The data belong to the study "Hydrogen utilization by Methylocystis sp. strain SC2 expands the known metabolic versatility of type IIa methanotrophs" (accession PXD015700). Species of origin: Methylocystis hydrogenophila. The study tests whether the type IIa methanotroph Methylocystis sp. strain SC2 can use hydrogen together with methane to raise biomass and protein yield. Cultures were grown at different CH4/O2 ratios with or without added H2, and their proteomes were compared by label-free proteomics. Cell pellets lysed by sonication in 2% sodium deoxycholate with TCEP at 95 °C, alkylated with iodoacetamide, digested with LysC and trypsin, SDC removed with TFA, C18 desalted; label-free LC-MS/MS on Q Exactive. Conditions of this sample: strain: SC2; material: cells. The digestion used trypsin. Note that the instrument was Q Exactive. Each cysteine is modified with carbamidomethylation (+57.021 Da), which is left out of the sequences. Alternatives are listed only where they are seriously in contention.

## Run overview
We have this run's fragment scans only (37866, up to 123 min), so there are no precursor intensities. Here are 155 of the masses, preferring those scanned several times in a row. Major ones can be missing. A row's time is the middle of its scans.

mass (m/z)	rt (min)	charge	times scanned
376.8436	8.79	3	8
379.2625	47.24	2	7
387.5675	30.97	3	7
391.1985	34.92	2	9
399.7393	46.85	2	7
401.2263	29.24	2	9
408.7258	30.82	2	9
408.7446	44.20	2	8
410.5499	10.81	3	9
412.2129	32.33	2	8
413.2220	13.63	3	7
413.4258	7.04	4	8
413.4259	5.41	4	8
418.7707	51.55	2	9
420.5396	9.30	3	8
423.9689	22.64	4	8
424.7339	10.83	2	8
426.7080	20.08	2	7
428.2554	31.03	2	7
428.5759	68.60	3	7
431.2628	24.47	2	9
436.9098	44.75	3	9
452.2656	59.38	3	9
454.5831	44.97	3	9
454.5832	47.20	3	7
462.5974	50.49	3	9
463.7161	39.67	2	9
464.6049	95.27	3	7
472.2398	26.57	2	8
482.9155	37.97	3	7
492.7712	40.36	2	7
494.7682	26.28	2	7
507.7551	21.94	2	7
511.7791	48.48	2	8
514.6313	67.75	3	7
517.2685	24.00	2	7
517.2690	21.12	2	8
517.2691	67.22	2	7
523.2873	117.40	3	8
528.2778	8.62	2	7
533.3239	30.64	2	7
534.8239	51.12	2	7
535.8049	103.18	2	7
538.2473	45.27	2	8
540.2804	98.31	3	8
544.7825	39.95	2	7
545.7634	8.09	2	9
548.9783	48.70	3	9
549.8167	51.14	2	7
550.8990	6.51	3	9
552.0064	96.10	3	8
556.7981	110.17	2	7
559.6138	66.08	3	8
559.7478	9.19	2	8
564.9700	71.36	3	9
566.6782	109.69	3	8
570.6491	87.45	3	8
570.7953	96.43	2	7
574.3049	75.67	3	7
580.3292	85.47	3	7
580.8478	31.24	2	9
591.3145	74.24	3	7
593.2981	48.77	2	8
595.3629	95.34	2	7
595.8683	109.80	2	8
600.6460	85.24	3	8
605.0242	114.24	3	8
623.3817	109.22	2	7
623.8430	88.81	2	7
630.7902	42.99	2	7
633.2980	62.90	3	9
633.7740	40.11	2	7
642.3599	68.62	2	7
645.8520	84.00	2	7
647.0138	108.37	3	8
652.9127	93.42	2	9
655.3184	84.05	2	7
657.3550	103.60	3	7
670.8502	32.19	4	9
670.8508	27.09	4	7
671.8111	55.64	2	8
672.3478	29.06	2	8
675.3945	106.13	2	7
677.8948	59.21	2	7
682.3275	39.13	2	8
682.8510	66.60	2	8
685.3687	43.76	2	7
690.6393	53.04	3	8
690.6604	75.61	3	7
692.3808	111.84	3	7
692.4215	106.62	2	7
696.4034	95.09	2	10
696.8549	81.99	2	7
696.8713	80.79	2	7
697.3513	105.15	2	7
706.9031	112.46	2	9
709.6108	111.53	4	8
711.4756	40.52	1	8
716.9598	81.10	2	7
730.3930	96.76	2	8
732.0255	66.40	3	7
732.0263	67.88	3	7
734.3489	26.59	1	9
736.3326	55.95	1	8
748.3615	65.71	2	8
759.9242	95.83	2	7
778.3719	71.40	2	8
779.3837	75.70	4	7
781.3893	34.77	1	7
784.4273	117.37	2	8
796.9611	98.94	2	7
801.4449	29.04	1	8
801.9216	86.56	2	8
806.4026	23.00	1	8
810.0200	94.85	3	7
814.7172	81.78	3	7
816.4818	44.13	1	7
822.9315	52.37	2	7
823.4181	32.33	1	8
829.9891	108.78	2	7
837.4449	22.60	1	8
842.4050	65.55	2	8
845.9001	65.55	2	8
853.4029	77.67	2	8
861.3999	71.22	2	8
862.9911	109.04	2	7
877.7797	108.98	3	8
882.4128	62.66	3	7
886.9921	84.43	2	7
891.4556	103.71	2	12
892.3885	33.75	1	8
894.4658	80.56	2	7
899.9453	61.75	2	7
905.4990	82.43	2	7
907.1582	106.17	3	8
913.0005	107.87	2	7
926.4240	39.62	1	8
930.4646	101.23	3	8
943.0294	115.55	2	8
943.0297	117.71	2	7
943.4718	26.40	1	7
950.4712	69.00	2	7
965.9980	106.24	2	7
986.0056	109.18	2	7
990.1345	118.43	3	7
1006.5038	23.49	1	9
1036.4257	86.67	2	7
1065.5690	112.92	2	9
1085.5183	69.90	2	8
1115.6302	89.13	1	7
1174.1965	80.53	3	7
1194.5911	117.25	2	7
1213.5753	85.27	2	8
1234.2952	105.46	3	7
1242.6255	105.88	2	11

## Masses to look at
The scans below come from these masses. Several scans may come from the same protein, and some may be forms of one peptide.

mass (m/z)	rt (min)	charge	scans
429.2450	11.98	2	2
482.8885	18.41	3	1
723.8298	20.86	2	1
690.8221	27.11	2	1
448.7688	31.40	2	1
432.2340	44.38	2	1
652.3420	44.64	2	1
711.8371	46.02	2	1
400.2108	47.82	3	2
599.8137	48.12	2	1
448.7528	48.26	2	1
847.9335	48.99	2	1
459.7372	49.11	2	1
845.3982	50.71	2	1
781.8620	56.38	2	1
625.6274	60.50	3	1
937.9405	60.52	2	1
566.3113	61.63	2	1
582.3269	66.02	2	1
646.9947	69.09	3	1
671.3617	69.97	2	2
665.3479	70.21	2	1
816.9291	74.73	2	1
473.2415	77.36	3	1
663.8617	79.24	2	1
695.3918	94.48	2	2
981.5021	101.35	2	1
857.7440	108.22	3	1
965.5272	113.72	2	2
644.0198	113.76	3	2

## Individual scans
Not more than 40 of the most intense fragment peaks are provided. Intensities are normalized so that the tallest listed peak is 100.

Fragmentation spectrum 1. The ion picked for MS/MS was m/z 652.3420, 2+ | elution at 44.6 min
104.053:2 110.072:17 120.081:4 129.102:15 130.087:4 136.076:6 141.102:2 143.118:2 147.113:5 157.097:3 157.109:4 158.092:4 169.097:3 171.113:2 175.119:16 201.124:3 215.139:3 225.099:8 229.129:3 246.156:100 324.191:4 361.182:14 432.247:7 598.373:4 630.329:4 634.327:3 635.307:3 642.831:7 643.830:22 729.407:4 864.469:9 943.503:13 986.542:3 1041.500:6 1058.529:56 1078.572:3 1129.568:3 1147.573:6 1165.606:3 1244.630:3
Sequence: RGGTLIMVDDAR (confidence 0.99)
Peak assignments: 104.053 imm. M, 157.109 y1-18, 158.092 y1-17, 175.119 y1, 215.139 int TL, 229.129 y2-17, 246.156 y2, 361.182 y3, 598.373 b6, 643.830 p-17(2+), 729.407 b7, 943.503 b9, 1041.500 b10-17, 1058.529 b10, 1129.568 b11, 1147.573 y11

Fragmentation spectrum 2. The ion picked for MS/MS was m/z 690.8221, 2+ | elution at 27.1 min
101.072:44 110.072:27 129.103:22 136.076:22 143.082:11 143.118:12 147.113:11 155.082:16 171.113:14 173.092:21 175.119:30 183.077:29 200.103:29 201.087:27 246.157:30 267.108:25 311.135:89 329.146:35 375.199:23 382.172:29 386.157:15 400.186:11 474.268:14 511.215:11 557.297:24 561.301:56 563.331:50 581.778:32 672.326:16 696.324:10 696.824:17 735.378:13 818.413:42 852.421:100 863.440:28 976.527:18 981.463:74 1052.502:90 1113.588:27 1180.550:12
Sequence: EAQAEYQSVEAR (confidence 0.99)
Peak assignments: 101.072 imm. Q, 136.076 imm. Y, 173.092 a2, 175.119 y1, 183.077 b2-18, 200.103 int AQ, 201.087 b2, 246.157 y2, 311.135 b3-18, 329.146 b3, 375.199 y3, 382.172 b4-18, 400.186 b4, 474.268 y4, 511.215 b5-18, 561.301 y5, 581.778 y10-18(2+), 672.326 y6-17, 852.421 y7, 981.463 y8, 1052.502 y9, 1180.550 y10

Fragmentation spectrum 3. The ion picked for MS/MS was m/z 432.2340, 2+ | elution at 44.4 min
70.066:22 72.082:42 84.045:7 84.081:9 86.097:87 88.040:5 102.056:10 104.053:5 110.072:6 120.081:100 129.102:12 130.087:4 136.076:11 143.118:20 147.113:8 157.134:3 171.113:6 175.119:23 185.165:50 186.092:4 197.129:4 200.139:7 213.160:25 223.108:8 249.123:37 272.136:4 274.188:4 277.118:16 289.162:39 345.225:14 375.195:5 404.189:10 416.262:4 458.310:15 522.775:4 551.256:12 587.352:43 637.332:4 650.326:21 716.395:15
Sequence: FEELAVR (confidence 0.99)
Peak assignments: 72.082 imm. V, 84.045 imm. E-18, 86.097 imm. L/I, 102.056 imm. E, 120.081 imm. F, 143.118 int AV-28, 171.113 int AV, 175.119 y1, 249.123 a2, 274.188 y2, 277.118 b2, 345.225 y3, 458.310 y4, 587.352 y5, 716.395 y6

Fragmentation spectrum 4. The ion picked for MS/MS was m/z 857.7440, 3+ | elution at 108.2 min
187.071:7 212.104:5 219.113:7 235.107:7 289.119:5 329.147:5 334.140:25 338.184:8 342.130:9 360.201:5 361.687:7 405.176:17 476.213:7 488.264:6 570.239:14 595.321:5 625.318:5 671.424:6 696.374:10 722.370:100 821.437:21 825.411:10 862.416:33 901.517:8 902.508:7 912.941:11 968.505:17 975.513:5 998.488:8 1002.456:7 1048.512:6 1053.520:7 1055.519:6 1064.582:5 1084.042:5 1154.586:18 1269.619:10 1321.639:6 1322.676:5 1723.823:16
Sequence: DAFAATGLTPEDLDWFVPHQANR (confidence 0.99)
Peak assignments: 187.071 b2, 219.113 int AF, 334.140 b3, 342.130 int PED, 360.201 y3, 361.687 y6(2+), 405.176 b4, 476.213 b5, 488.264 y4, 570.239 int PEDLD, 625.318 y5, 722.370 y6, 821.437 y7, 862.416 y14(2+), 912.941 y15(2+), 968.505 y8, 1048.512 y18(2+), 1084.042 y19(2+), 1154.586 y9, 1269.619 y10, 1723.823 y14

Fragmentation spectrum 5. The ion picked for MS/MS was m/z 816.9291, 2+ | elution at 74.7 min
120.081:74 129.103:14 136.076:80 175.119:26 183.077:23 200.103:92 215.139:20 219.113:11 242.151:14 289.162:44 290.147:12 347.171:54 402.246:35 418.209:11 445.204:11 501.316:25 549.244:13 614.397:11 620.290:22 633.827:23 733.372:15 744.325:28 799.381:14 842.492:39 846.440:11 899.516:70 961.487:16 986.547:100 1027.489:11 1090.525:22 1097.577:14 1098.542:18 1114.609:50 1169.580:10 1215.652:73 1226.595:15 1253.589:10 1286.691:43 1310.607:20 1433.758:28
Sequence: AQFATQSGPMLVIGGR (confidence 0.99)
Peak assignments: 120.081 imm. F, 175.119 y1, 183.077 b2-17, 200.103 b2, 219.113 int FA, 289.162 y3, 347.171 b3, 402.246 y4, 418.209 b4, 501.316 y5, 614.397 y6, 842.492 y8, 899.516 y9, 986.547 y10, 1097.577 y11-17, 1114.609 y11, 1215.652 y12, 1286.691 y13, 1433.758 y14

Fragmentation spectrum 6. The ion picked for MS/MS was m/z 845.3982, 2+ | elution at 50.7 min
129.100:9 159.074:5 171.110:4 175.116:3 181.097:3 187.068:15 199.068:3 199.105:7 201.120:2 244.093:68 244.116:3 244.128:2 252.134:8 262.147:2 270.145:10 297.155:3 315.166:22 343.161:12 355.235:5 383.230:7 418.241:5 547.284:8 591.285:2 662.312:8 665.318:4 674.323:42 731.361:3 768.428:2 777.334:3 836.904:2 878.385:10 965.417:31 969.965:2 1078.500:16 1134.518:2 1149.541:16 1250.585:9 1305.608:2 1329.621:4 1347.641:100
Sequence: N(+0.98)AGVPTALSTDDEGVSR (confidence 0.95)
Peak assignments: 159.074 a2, 175.116 y1, 187.068 b2, 244.093 b3, 244.128 int GVS, 252.134 int PTA-18, 270.145 int PTA, 315.166 a4, 343.161 b4, 383.230 int PTAL, 418.241 y4, 547.284 y5, 662.312 y6, 665.318 y13-18(2+), 674.323 y13(2+), 777.334 y7, 878.385 y8, 965.417 y9, 1078.500 y10, 1149.541 y11, 1250.585 y12, 1329.621 y13-18, 1347.641 y13

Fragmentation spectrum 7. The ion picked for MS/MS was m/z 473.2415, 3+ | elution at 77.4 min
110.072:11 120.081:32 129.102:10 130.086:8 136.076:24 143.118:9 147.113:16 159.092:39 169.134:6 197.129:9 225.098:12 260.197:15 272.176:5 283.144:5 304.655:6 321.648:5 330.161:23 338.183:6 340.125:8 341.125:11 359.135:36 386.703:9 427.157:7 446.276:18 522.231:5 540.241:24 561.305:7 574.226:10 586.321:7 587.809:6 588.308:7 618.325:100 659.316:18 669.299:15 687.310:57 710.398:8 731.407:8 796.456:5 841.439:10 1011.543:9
Sequence: LSHSDFIGDWIK (confidence 0.99)
Peak assignments: 110.072 imm. H, 120.081 imm. F, 129.102 y1-18, 130.086 y1-17, 147.113 y1, 159.092 imm. W, 225.098 int SH, 260.197 y2, 338.183 b3, 340.125 int HSD, 359.135 int GDW, 427.157 int SHSD, 446.276 y3, 522.231 b5-18, 540.241 b5, 561.305 y4, 618.325 y5, 659.316 a6, 669.299 b6-18, 687.310 b6, 731.407 y6

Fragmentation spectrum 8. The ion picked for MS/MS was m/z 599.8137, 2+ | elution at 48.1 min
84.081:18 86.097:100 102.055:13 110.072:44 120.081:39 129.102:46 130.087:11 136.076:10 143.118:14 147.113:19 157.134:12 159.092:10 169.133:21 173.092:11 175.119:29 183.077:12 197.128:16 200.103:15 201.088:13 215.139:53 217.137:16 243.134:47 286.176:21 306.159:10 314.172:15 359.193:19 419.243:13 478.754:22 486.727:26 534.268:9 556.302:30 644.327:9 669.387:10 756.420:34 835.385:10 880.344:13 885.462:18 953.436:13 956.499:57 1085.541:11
Sequence: LEAESIHIMR (confidence 0.99)
Peak assignments: 86.097 imm. L/I, 102.055 imm. E, 110.072 imm. H, 173.092 int EA-28, 175.119 y1, 183.077 int EA-18, 201.088 int EA, 215.139 a2, 243.134 b2, 286.176 a3, 306.159 y2, 314.172 b3, 419.243 y3, 478.754 y8(2+), 534.268 y9-18(2+), 556.302 y4, 669.387 y5, 756.420 y6, 885.462 y7, 956.499 y8, 1085.541 y9

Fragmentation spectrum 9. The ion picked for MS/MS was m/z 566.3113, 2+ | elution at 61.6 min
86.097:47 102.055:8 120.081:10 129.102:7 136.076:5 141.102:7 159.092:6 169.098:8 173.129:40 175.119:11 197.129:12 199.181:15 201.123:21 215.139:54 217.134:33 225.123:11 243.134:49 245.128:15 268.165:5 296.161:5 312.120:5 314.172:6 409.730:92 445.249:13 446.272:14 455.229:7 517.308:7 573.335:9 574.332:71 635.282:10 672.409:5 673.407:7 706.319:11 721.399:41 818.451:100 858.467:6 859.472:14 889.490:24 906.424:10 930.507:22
Sequence: ELAPFGAAVTR (confidence 0.99)
Peak assignments: 86.097 imm. L/I, 102.055 a1, 120.081 imm. F, 141.102 int AP-28, 169.098 int AP, 173.129 int VT-28, 175.119 y1, 201.123 int VT, 215.139 a2, 217.134 int PF-28, 225.123 b2-18, 243.134 b2, 245.128 int PF, 296.161 b3-18, 314.172 b3, 409.730 y8(2+), 445.249 y9(2+), 446.272 y4, 517.308 y5, 574.332 y6, 721.399 y7, 818.451 y8, 889.490 y9

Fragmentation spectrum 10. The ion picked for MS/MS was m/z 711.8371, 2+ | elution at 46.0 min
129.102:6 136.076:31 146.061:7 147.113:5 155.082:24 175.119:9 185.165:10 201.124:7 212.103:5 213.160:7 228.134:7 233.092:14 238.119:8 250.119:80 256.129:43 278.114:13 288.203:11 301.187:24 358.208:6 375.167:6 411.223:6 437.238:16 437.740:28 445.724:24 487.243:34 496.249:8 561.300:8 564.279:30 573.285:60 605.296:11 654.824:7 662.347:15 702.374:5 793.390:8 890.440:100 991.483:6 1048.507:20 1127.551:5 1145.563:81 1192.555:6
Sequence: NYPGTPMTGSEIR (confidence 0.99)
Peak assignments: 136.076 imm. Y, 155.082 int PG, 175.119 y1, 238.119 int PGT-18, 250.119 a2, 256.129 int PGT, 278.114 b2, 288.203 y2, 375.167 b3, 445.724 y8(2+), 496.249 y9(2+), 561.300 y5, 564.279 y11-18(2+), 573.285 y11(2+), 662.347 y6, 793.390 y7, 890.440 y8, 991.483 y9, 1048.507 y10, 1127.551 y11-18, 1145.563 y11

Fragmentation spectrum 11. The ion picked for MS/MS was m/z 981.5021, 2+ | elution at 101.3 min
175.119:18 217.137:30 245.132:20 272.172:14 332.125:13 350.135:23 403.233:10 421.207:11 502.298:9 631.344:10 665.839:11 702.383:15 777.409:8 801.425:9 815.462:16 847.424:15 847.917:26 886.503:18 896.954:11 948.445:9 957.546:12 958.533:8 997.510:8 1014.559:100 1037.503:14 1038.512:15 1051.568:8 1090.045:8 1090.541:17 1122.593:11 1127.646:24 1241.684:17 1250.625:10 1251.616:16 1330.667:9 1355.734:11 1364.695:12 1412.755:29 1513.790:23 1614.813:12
Sequence: FSDVTGNNIGAALAEVVER (confidence 0.99)
Peak assignments: 175.119 y1, 332.125 b3-18, 350.135 b3, 403.233 y3, 502.298 y4, 631.344 y5, 702.383 y6, 815.462 y7, 886.503 y8, 948.445 b9, 957.546 y9, 1014.559 y10, 1127.646 y11, 1241.684 y12, 1355.734 y13, 1412.755 y14, 1513.790 y15

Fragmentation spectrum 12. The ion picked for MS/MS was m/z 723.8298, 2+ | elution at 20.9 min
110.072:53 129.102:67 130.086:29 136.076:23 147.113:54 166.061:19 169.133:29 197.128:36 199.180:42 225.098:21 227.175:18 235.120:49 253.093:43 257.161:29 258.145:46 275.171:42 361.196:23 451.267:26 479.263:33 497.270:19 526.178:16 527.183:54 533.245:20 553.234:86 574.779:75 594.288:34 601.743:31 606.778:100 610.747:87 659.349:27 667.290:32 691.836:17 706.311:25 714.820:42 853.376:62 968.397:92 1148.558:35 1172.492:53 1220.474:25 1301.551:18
Sequence: LIDHDGSSSMEQK (confidence 0.99)
Peak assignments: 110.072 imm. H, 129.102 y1-18, 130.086 y1-17, 147.113 y1, 199.180 a2, 225.098 int DH-28, 227.175 b2, 253.093 int DH, 257.161 y2-18, 258.145 y2-17, 275.171 y2, 451.267 a4, 479.263 b4, 553.234 y10(2+), 594.288 b5, 601.743 y11-18(2+), 610.747 y11(2+), 667.290 y12(2+), 714.820 p-18(2+), 853.376 y8, 968.397 y9, 1172.492 b11, 1220.474 y11

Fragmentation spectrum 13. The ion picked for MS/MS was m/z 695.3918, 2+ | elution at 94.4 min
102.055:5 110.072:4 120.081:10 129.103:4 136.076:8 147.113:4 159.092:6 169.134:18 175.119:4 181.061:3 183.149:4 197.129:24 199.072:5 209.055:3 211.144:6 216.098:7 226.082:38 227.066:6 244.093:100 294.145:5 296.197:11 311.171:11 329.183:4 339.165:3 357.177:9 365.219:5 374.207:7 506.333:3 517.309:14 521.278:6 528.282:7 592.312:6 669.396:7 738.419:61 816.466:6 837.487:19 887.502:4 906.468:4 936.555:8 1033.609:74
Sequence: ENIPVVPLYFAK (confidence 0.99)
Peak assignments: 102.055 a1, 120.081 imm. F, 129.103 y1-18, 136.076 imm. Y, 147.113 y1, 169.134 int PV-28, 183.149 int IP-28, 197.129 int PV, 211.144 int IP, 216.098 a2, 226.082 b2-18, 227.066 b2-17, 244.093 b2, 296.197 int PVV, 329.183 a3, 339.165 b3-18, 357.177 b3, 365.219 y3, 374.207 int PLY, 506.333 int PVVPL, 517.309 y9(2+), 521.278 int PLYF, 528.282 y4, 592.312 int PLYFA, 669.396 int PVVPLY, 738.419 y6, 837.487 y7, 936.555 y8, 1033.609 y9

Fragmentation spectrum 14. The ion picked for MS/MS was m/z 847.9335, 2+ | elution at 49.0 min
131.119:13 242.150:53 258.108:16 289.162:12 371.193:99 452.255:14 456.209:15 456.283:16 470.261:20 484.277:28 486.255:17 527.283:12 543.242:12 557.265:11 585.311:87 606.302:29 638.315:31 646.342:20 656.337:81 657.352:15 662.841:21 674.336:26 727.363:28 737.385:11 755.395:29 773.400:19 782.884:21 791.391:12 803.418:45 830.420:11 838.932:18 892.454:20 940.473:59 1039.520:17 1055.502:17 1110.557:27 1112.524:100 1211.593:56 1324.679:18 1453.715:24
Sequence: IQEIVGDHFAPAQGGR (confidence 0.99)
Peak assignments: 242.150 b2, 258.108 int QE, 289.162 y3, 371.193 b3, 456.283 a4, 470.261 int QEIV, 484.277 b4, 585.311 y6, 606.302 y12(2+), 662.841 y13(2+), 727.363 y14(2+), 737.385 b7-18, 755.395 b7, 782.884 y15-17(2+), 791.391 y15(2+), 803.418 y8, 838.932 p-18(2+), 892.454 b8, 940.473 y9, 1039.520 b9, 1055.502 y10, 1110.557 b10, 1112.524 y11, 1211.593 y12, 1324.679 y13, 1453.715 y14

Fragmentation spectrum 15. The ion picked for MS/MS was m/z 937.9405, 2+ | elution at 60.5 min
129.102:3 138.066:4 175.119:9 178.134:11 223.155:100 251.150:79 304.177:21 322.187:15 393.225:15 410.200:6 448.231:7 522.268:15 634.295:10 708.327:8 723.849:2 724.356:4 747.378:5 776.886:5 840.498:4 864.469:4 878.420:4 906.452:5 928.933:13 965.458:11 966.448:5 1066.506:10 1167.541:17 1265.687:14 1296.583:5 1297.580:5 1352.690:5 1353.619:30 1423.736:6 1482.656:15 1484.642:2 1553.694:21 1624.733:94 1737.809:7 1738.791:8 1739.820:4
Sequence: HIAAEGETTSMLGEMAAR (confidence 0.99)
Peak assignments: 175.119 y1, 223.155 a2, 251.150 b2, 304.177 b3-18, 322.187 b3, 393.225 b4, 448.231 y4, 522.268 b5, 634.295 y6, 708.327 b7, 747.378 y7, 878.420 y8, 928.933 p-18(2+), 965.458 y9, 1066.506 y10, 1167.541 y11, 1296.583 y12, 1297.580 y12 13C, 1353.619 y13, 1482.656 y14, 1553.694 y15, 1624.733 y16, 1737.809 y17

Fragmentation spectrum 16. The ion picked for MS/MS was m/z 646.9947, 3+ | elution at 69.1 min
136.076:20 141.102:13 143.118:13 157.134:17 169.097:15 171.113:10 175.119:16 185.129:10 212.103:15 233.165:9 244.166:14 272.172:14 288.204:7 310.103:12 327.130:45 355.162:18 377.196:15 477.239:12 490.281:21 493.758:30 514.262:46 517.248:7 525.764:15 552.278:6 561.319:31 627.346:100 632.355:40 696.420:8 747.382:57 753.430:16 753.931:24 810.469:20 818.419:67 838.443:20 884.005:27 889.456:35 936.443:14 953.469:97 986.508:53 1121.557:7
Sequence: RLEDLPNDPAADAALMAR (confidence 0.99)
Peak assignments: 141.102 int PA-28, 157.134 int AL-28, 169.097 int PA, 175.119 y1, 185.129 int AL, 212.103 int PN, 327.130 int PND, 355.162 int DPAA, 377.196 y3, 477.239 b8(2+), 490.281 y4, 493.758 y10(2+), 514.262 b4, 517.248 b9-17(2+), 525.764 b9(2+), 552.278 b10-18(2+), 561.319 y5, 627.346 b5, 632.355 y6, 747.382 y7, 818.419 y8, 838.443 b7, 889.456 y9, 936.443 b8-17, 953.469 b8, 986.508 y10, 1121.557 b10

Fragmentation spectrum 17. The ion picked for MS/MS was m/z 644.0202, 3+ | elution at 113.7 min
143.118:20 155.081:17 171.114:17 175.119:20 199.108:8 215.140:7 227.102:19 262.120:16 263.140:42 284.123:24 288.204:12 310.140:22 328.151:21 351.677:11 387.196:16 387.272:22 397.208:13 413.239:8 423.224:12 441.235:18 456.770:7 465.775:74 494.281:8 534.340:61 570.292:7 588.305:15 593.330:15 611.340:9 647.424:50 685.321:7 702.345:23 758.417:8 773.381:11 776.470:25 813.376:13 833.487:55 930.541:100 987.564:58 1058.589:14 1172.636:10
Sequence: VAPETIFNAGPGELFVLR (confidence 0.99)
Peak assignments: 143.118 a2, 155.081 int GP, 171.114 b2, 175.119 y1, 199.108 int PE-28, 215.140 int TI, 227.102 int PE, 262.120 int FN, 284.123 int PGE, 288.204 y2, 310.140 int PET-18, 328.151 int PET, 387.272 y3, 397.208 b4, 441.235 int PETI, 456.770 y8-18(2+), 465.775 y8(2+), 494.281 y9(2+), 534.340 y4, 588.305 int PETIF, 593.330 b6-18, 611.340 b6, 647.424 y5, 702.345 int PETIFN, 776.470 y6, 833.487 y7, 930.541 y8, 987.564 y9, 1172.636 y11

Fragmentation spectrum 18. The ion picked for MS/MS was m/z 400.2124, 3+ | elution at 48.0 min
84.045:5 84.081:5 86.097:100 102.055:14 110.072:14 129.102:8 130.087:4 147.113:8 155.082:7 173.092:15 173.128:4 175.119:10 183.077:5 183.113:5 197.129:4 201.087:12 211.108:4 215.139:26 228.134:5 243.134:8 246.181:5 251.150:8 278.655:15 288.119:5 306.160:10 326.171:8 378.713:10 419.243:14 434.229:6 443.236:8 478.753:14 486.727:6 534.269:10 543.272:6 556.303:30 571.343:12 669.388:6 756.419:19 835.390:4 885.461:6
The same neutral mass as scan 8, at another charge and at about the same time. The peaks in common include scan 8's y1, y2, y3, y4, y5, y6, y7 and y8(2+).
Sequence: LEAESIHIMR (confidence 0.99)
Peak assignments: 84.045 imm. E-18, 86.097 imm. L/I, 102.055 imm. E, 110.072 imm. H, 173.092 int EA-28, 175.119 y1, 183.077 int EA-18, 201.087 int EA, 215.139 a2, 243.134 b2, 251.150 int IH, 278.655 y4(2+), 288.119 int AES, 306.160 y2, 378.713 y6(2+), 419.243 y3, 434.229 y7-18(2+), 443.236 y7(2+), 478.753 y8(2+), 534.269 y9-18(2+), 543.272 y9(2+), 556.303 y4, 669.388 y5, 756.419 y6, 885.461 y7

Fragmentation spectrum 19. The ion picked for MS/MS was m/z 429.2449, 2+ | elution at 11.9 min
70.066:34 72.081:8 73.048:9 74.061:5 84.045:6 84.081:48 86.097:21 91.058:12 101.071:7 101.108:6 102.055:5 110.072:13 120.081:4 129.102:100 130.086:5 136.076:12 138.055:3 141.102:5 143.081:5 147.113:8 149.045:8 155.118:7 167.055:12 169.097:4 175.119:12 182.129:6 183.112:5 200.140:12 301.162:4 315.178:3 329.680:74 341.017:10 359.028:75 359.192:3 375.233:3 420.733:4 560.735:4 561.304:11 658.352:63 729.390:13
Sequence: KAPGESLR (confidence 0.99)
Peak assignments: 70.066 imm. P, 84.045 imm. E-18, 84.081 imm. K-17, 86.097 imm. L/I, 101.108 a1, 102.055 imm. E, 169.097 b4-17(2+), 175.119 y1, 182.129 b2-18, 183.112 b2-17, 200.140 b2, 329.680 y6(2+), 375.233 y3, 420.733 p-17(2+), 561.304 y5, 658.352 y6, 729.390 y7

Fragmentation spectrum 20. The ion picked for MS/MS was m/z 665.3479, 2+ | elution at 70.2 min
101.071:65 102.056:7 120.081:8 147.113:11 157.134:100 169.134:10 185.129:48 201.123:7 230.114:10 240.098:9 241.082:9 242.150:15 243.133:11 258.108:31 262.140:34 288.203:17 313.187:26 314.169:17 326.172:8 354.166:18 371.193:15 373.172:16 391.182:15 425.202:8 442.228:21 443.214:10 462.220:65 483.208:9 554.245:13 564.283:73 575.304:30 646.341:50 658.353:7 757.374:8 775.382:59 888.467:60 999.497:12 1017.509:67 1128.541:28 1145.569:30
Sequence: unassigned

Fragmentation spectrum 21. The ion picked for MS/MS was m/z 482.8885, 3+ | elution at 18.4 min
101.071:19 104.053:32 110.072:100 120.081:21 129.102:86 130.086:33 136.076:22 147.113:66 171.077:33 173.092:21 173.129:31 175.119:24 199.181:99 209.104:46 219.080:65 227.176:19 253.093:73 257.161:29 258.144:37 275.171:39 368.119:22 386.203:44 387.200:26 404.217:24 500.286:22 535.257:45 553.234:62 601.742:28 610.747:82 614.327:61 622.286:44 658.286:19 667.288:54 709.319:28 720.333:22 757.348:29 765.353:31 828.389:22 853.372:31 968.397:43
The same neutral mass as scan 12, at another charge, but 2 min earlier. Recurring here: scan 12's b2, y1, y2, y8, y9, y10(2+), y11(2+) and y12(2+).
Sequence: LIDHDGSSSMEQK (confidence 0.99)
Peak assignments: 101.071 imm. Q, 104.053 imm. M, 110.072 imm. H, 129.102 y1-18, 130.086 y1-17, 147.113 y1, 199.181 a2, 219.080 int SM, 227.176 b2, 253.093 int DH, 257.161 y2-18, 258.144 y2-17, 275.171 y2, 368.119 int DHD, 386.203 y3-18, 404.217 y3, 535.257 y4, 553.234 y10(2+), 601.742 y11-18(2+), 610.747 y11(2+), 622.286 y5, 658.286 y12-18(2+), 667.288 y12(2+), 709.319 y6, 720.333 b7-18, 853.372 y8, 968.397 y9

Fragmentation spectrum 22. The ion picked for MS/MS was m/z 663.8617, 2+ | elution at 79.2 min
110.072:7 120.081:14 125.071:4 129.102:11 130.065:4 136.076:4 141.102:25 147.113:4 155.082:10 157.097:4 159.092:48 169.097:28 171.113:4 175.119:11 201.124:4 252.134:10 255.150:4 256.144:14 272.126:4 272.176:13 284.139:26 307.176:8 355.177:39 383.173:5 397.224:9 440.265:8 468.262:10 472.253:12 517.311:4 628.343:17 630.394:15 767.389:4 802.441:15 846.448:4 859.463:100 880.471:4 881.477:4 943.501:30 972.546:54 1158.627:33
Sequence: APWLGGDLQTLR (confidence 0.99)
Peak assignments: 141.102 a2, 159.092 imm. W, 169.097 b2, 171.113 int LG, 175.119 y1, 256.144 int PW-28, 284.139 int PW, 355.177 b3, 397.224 int PWL, 440.265 a4, 468.262 b4, 517.311 y4, 628.343 y11(2+), 630.394 y5, 802.441 y7, 859.463 y8, 972.546 y9, 1158.627 y10

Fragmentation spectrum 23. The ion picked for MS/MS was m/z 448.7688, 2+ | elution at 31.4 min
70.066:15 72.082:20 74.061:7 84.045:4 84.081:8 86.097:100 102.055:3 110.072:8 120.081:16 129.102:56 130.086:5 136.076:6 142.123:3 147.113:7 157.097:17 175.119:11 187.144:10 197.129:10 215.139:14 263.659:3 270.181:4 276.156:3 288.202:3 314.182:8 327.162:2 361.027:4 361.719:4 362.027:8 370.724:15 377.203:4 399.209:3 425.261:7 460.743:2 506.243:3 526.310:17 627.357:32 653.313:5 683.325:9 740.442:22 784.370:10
Sequence: GVLTTHLR (confidence 0.99)
Peak assignments: 72.082 imm. V, 74.061 imm. T, 86.097 imm. L/I, 110.072 imm. H, 129.102 a2, 157.097 b2, 175.119 y1, 187.144 int LT-28, 197.129 int LT-18, 215.139 int LT, 263.659 y4(2+), 270.181 b3, 288.202 y2, 314.182 y5(2+), 370.724 y6(2+), 425.261 y3, 526.310 y4, 627.357 y5, 740.442 y6

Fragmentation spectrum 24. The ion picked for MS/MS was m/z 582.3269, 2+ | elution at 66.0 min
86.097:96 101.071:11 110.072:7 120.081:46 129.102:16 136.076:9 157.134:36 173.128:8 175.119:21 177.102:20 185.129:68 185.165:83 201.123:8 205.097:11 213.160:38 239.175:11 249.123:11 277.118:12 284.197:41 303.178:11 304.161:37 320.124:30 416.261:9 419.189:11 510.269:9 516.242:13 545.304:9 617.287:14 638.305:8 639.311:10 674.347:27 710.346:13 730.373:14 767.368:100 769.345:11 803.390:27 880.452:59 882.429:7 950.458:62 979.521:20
Sequence: ALVIGAETFSR (confidence 0.99)
Peak assignments: 86.097 imm. L/I, 120.081 imm. F, 157.134 a2, 175.119 y1, 185.129 b2, 185.165 int LV-28, 213.160 int LV, 249.123 int TF, 284.197 b3, 510.269 y4, 639.311 y5, 710.346 y6, 767.368 y7, 880.452 y8, 979.521 y9

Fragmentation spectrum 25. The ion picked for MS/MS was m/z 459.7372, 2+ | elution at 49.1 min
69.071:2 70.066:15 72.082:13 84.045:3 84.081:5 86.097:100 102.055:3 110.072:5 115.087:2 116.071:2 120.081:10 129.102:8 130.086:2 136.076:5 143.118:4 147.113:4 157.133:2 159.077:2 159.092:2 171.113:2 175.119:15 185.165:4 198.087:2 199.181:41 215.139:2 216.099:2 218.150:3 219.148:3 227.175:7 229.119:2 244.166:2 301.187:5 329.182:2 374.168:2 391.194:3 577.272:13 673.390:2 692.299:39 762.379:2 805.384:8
Sequence: IIDWTDR (confidence 0.99)
Peak assignments: 86.097 imm. L/I, 159.092 imm. W, 175.119 y1, 199.181 a2, 227.175 b2, 229.119 int ID, 374.168 y3-17, 391.194 y3, 577.272 y4, 692.299 y5, 805.384 y6

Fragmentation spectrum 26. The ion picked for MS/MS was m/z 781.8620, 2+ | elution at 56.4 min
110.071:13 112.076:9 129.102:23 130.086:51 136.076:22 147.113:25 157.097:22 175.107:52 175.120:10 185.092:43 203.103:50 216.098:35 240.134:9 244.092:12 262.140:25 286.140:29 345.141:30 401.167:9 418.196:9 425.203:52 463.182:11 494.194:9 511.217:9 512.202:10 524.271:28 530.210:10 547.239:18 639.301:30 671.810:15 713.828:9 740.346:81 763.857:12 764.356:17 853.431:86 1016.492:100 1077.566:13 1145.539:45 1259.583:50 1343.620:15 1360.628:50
Sequence: TTTNEYLTDVYDK (confidence 0.99)
Peak assignments: 129.102 y1-18, 130.086 y1-17, 136.076 imm. Y, 147.113 y1, 175.107 a2, 185.092 b2-18, 203.103 b2, 216.098 int TN, 244.092 int NE, 262.140 y2, 286.140 b3-18, 345.141 int TNE, 401.167 b4-17, 418.196 b4, 425.203 y3, 524.271 y4, 530.210 b5-17, 547.239 b5, 639.301 y5, 671.810 y11-18(2+), 740.346 y6, 853.431 y7, 1016.492 y8, 1145.539 y9, 1259.583 y10, 1360.628 y11

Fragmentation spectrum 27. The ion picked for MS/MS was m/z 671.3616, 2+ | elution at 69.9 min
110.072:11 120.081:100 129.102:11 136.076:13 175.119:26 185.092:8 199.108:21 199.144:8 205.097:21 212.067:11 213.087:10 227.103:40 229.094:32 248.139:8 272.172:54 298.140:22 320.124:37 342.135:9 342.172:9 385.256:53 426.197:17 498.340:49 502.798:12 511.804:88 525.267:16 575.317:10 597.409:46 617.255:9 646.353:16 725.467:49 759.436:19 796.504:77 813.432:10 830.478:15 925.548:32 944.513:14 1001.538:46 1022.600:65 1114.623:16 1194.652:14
Sequence: FGDPEAQVILPR (confidence 0.99)
Peak assignments: 120.081 imm. F, 175.119 y1, 185.092 int DP-28, 199.108 int PE-28, 205.097 b2, 213.087 int DP, 227.103 int PE, 272.172 y2, 298.140 int PEA, 320.124 b3, 385.256 y3, 426.197 int PEAQ, 498.340 y4, 502.798 y9-18(2+), 511.804 y9(2+), 525.267 int PEAQV, 597.409 y5, 617.255 b6, 725.467 y6, 796.504 y7, 925.548 y8, 1022.600 y9, 1194.652 y11

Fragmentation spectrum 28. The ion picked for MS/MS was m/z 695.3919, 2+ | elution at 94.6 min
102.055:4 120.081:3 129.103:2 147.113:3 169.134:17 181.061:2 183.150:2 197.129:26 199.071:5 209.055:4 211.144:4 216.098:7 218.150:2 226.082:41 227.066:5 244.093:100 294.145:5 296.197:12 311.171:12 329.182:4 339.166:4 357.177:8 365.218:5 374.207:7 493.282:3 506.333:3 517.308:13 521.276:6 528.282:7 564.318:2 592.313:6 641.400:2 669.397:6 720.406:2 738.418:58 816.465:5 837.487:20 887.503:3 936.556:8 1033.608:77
Same precursor as scan 13 and at about the same time. Recurring here: scan 13's y1, y3, y4, y6, y7, y8, y9 and y9(2+).
Sequence: ENIPVVPLYFAK (confidence 0.99)
Peak assignments: 102.055 a1, 120.081 imm. F, 129.103 y1-18, 147.113 y1, 169.134 int PV-28, 183.150 int IP-28, 197.129 int PV, 211.144 int IP, 216.098 a2, 218.150 y2, 226.082 b2-18, 227.066 b2-17, 244.093 b2, 296.197 int PVV, 329.182 a3, 339.166 b3-18, 357.177 b3, 365.218 y3, 374.207 int PLY, 506.333 int PVVPL, 517.308 y9(2+), 521.276 int PLYF, 528.282 y4, 592.313 int PLYFA, 669.397 int PVVPLY, 738.418 y6, 837.487 y7, 936.556 y8, 1033.608 y9

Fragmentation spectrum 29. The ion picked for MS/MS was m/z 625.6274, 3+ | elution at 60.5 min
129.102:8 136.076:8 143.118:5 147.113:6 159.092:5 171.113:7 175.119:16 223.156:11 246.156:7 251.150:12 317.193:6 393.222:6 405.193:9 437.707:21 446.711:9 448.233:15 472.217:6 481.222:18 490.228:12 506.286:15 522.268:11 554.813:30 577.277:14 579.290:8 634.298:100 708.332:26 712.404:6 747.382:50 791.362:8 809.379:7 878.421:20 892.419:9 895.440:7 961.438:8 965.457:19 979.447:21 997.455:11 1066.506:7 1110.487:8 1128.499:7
Same neutral mass as scan 15, at another charge and at about the same time. Shared peaks include that scan's b7, y1, y4, y6, y7, y8, y9 and y10.
Sequence: HIAAEGETTSMLGEMAAR (confidence 0.99)
Peak assignments: 143.118 int LG-28, 171.113 int LG, 175.119 y1, 223.156 a2, 246.156 y2, 251.150 b2, 317.193 y3, 393.222 b4, 405.193 b8(2+), 446.711 b9-18(2+), 448.233 y4, 490.228 b10-18(2+), 522.268 b5, 577.277 y5, 579.290 b6, 634.298 y6, 708.332 b7, 747.382 y7, 791.362 b8-18, 809.379 b8, 878.421 y8, 892.419 b9-18, 965.457 y9, 979.447 b10-18, 997.455 b10, 1066.506 y10, 1110.487 b11-18, 1128.499 b11

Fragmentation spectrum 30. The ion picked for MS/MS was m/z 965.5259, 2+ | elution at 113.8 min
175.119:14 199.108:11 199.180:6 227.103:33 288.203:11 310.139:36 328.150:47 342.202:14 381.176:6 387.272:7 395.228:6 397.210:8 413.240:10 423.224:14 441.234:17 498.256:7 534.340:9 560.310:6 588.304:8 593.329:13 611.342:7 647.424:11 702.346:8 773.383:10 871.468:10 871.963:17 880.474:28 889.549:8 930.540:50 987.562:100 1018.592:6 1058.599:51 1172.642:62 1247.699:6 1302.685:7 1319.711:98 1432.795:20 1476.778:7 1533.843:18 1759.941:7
The same neutral mass as scan 17, in a different charge state and at about the same time. Shared peaks include scan 17's y1, y2, y3, y4, y5, y8, y9 and y11.
Sequence: VAPETIFNAGPGELFVLR (confidence 0.99)
Peak assignments: 175.119 y1, 199.108 int PE-28, 227.103 int PE, 288.203 y2, 310.139 int PET-18, 328.150 int PET, 387.272 y3, 397.210 b4, 441.234 int PETI, 498.256 b5, 534.340 y4, 588.304 int PETIF, 593.329 b6-18, 611.342 b6, 647.424 y5, 702.346 int PETIFN, 871.468 y16-18(2+), 871.963 y16-17(2+), 880.474 y16(2+), 930.540 y8, 987.562 y9, 1058.599 y10, 1172.642 y11, 1302.685 y12-17, 1319.711 y12, 1432.795 y13, 1533.843 y14, 1759.941 y16

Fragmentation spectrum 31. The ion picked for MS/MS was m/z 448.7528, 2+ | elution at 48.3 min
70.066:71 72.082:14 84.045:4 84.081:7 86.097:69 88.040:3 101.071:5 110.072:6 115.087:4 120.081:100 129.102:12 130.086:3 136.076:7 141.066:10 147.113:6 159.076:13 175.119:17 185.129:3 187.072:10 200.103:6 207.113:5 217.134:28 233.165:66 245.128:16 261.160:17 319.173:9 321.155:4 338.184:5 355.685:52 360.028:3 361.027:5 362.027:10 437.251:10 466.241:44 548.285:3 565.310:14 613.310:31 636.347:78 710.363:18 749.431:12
Sequence: FLAQVYR (confidence 0.99)
Peak assignments: 72.082 imm. V, 84.045 imm. Q-17, 86.097 imm. L/I, 101.071 imm. Q, 120.081 imm. F, 136.076 imm. Y, 175.119 y1, 185.129 int LA, 200.103 int AQ, 233.165 a2, 261.160 b2, 321.155 y2-17, 338.184 y2, 437.251 y3, 548.285 y4-17, 565.310 y4, 636.347 y5, 749.431 y6

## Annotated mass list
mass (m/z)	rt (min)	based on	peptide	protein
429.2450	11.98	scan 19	KAPGESLR	cysD
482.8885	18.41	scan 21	LIDHDGSSSMEQK	cysD
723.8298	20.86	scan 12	LIDHDGSSSMEQK	cysD
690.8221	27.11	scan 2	EAQAEYQSVEAR	HlyD family efflux transporter periplasmic adaptor subunit (A0A3G8M6R4)
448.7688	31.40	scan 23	GVLTTHLR	fabH
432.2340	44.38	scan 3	FEELAVR	Carbonic anhydrase (A0A3G8M8P6)
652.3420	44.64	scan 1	RGGTLIMVDDAR	cysD
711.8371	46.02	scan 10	NYPGTPMTGSEIR	purD
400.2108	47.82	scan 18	LEAESIHIMR	cysD
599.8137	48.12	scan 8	LEAESIHIMR	cysD
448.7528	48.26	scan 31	FLAQVYR	adenosine deaminase (A0A3G8M9R4)
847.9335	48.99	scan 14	IQEIVGDHFAPAQGGR	GHMP kinase (A0A3G8M114)
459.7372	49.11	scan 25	IIDWTDR	fabH
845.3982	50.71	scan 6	N(+0.98)AGVPTALSTDDEGVSR	adenosine deaminase (A0A3G8M9R4)
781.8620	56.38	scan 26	TTTNEYLTDVYDK	HlyD family efflux transporter periplasmic adaptor subunit (A0A3G8M6R4)
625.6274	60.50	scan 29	HIAAEGETTSMLGEMAAR	fabH
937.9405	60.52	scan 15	HIAAEGETTSMLGEMAAR	fabH
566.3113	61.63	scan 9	ELAPFGAAVTR	GHMP kinase (A0A3G8M114)
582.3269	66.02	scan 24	ALVIGAETFSR	fabH
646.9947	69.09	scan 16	RLEDLPNDPAADAALMAR	GHMP kinase (A0A3G8M114)
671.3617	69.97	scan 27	FGDPEAQVILPR	purD
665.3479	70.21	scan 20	unlabelled	-
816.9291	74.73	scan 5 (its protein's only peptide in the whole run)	AQFATQSGPMLVIGGR	Phosphodiester glycosidase domain-containing protein (A0ABX6EGS6) (rests on one peptide)
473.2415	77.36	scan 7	LSHSDFIGDWIK	Carbonic anhydrase (A0A3G8M8P6)
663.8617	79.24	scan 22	APWLGGDLQTLR	Alpha/beta fold hydrolase (A0ABX6EKN0)
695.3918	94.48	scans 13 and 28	ENIPVVPLYFAK	cysD
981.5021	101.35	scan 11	FSDVTGNNIGAALAEVVER	adenosine deaminase (A0A3G8M9R4)
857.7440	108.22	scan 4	DAFAATGLTPEDLDWFVPHQANR	fabH
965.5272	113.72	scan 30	VAPETIFNAGPGELFVLR	Carbonic anhydrase (A0A3G8M8P6)
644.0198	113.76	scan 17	VAPETIFNAGPGELFVLR	Carbonic anhydrase (A0A3G8M8P6)

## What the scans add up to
- Scans 1, 8, 12, 13, 18, 19, 21 and 28: 5 peptides of Sulfate adenylyltransferase subunit 2 (cysD, A0ABX6ELT8, Methylocystis rosea). These scans cover residues 15-24, 178-185, 204-215, 222-233 and 287-299 of its 305 residues.
- Scans 2 and 26: 2 peptides of HlyD family efflux transporter periplasmic adaptor subunit (EHO51_13625, A0A3G8M6R4, Methylocystis rosea). These scans cover residues 168-179 and 353-365 of its 396 residues.
- Scans 3, 7, 17 and 30: 3 peptides of Carbonic anhydrase (EHO51_14670, A0A3G8M8P6, Methylocystis rosea). These scans cover residues 36-42, 58-75 and 135-146 of its 238 residues.
- Scans 4, 15, 23, 24, 25 and 29: 5 peptides of Beta-ketoacyl-[acyl-carrier-protein] synthase III (fabH, A0A3G8MAE3, Methylocystis rosea). These scans cover residues 46-63, 137-154, 182-189 and 234-256 of its 325 residues.
- Scans 6, 11 and 31: 3 peptides of adenosine deaminase (EHO51_15680, A0A3G8M9R4, Methylocystis rosea). These scans cover residues 140-158, 243-249 and 394-410 of its 534 residues.
- Scans 9, 14 and 16: 3 peptides of GHMP kinase (EHO51_01955, A0A3G8M114, Methylocystis rosea). These scans cover residues 107-124 and 217-243 of its 322 residues.
- Scans 10 and 27: 2 peptides of Phosphoribosylamine--glycine ligase (purD, A0ABX6EJS2, Methylocystis rosea). These scans cover residues 287-298 and 336-348 of its 427 residues.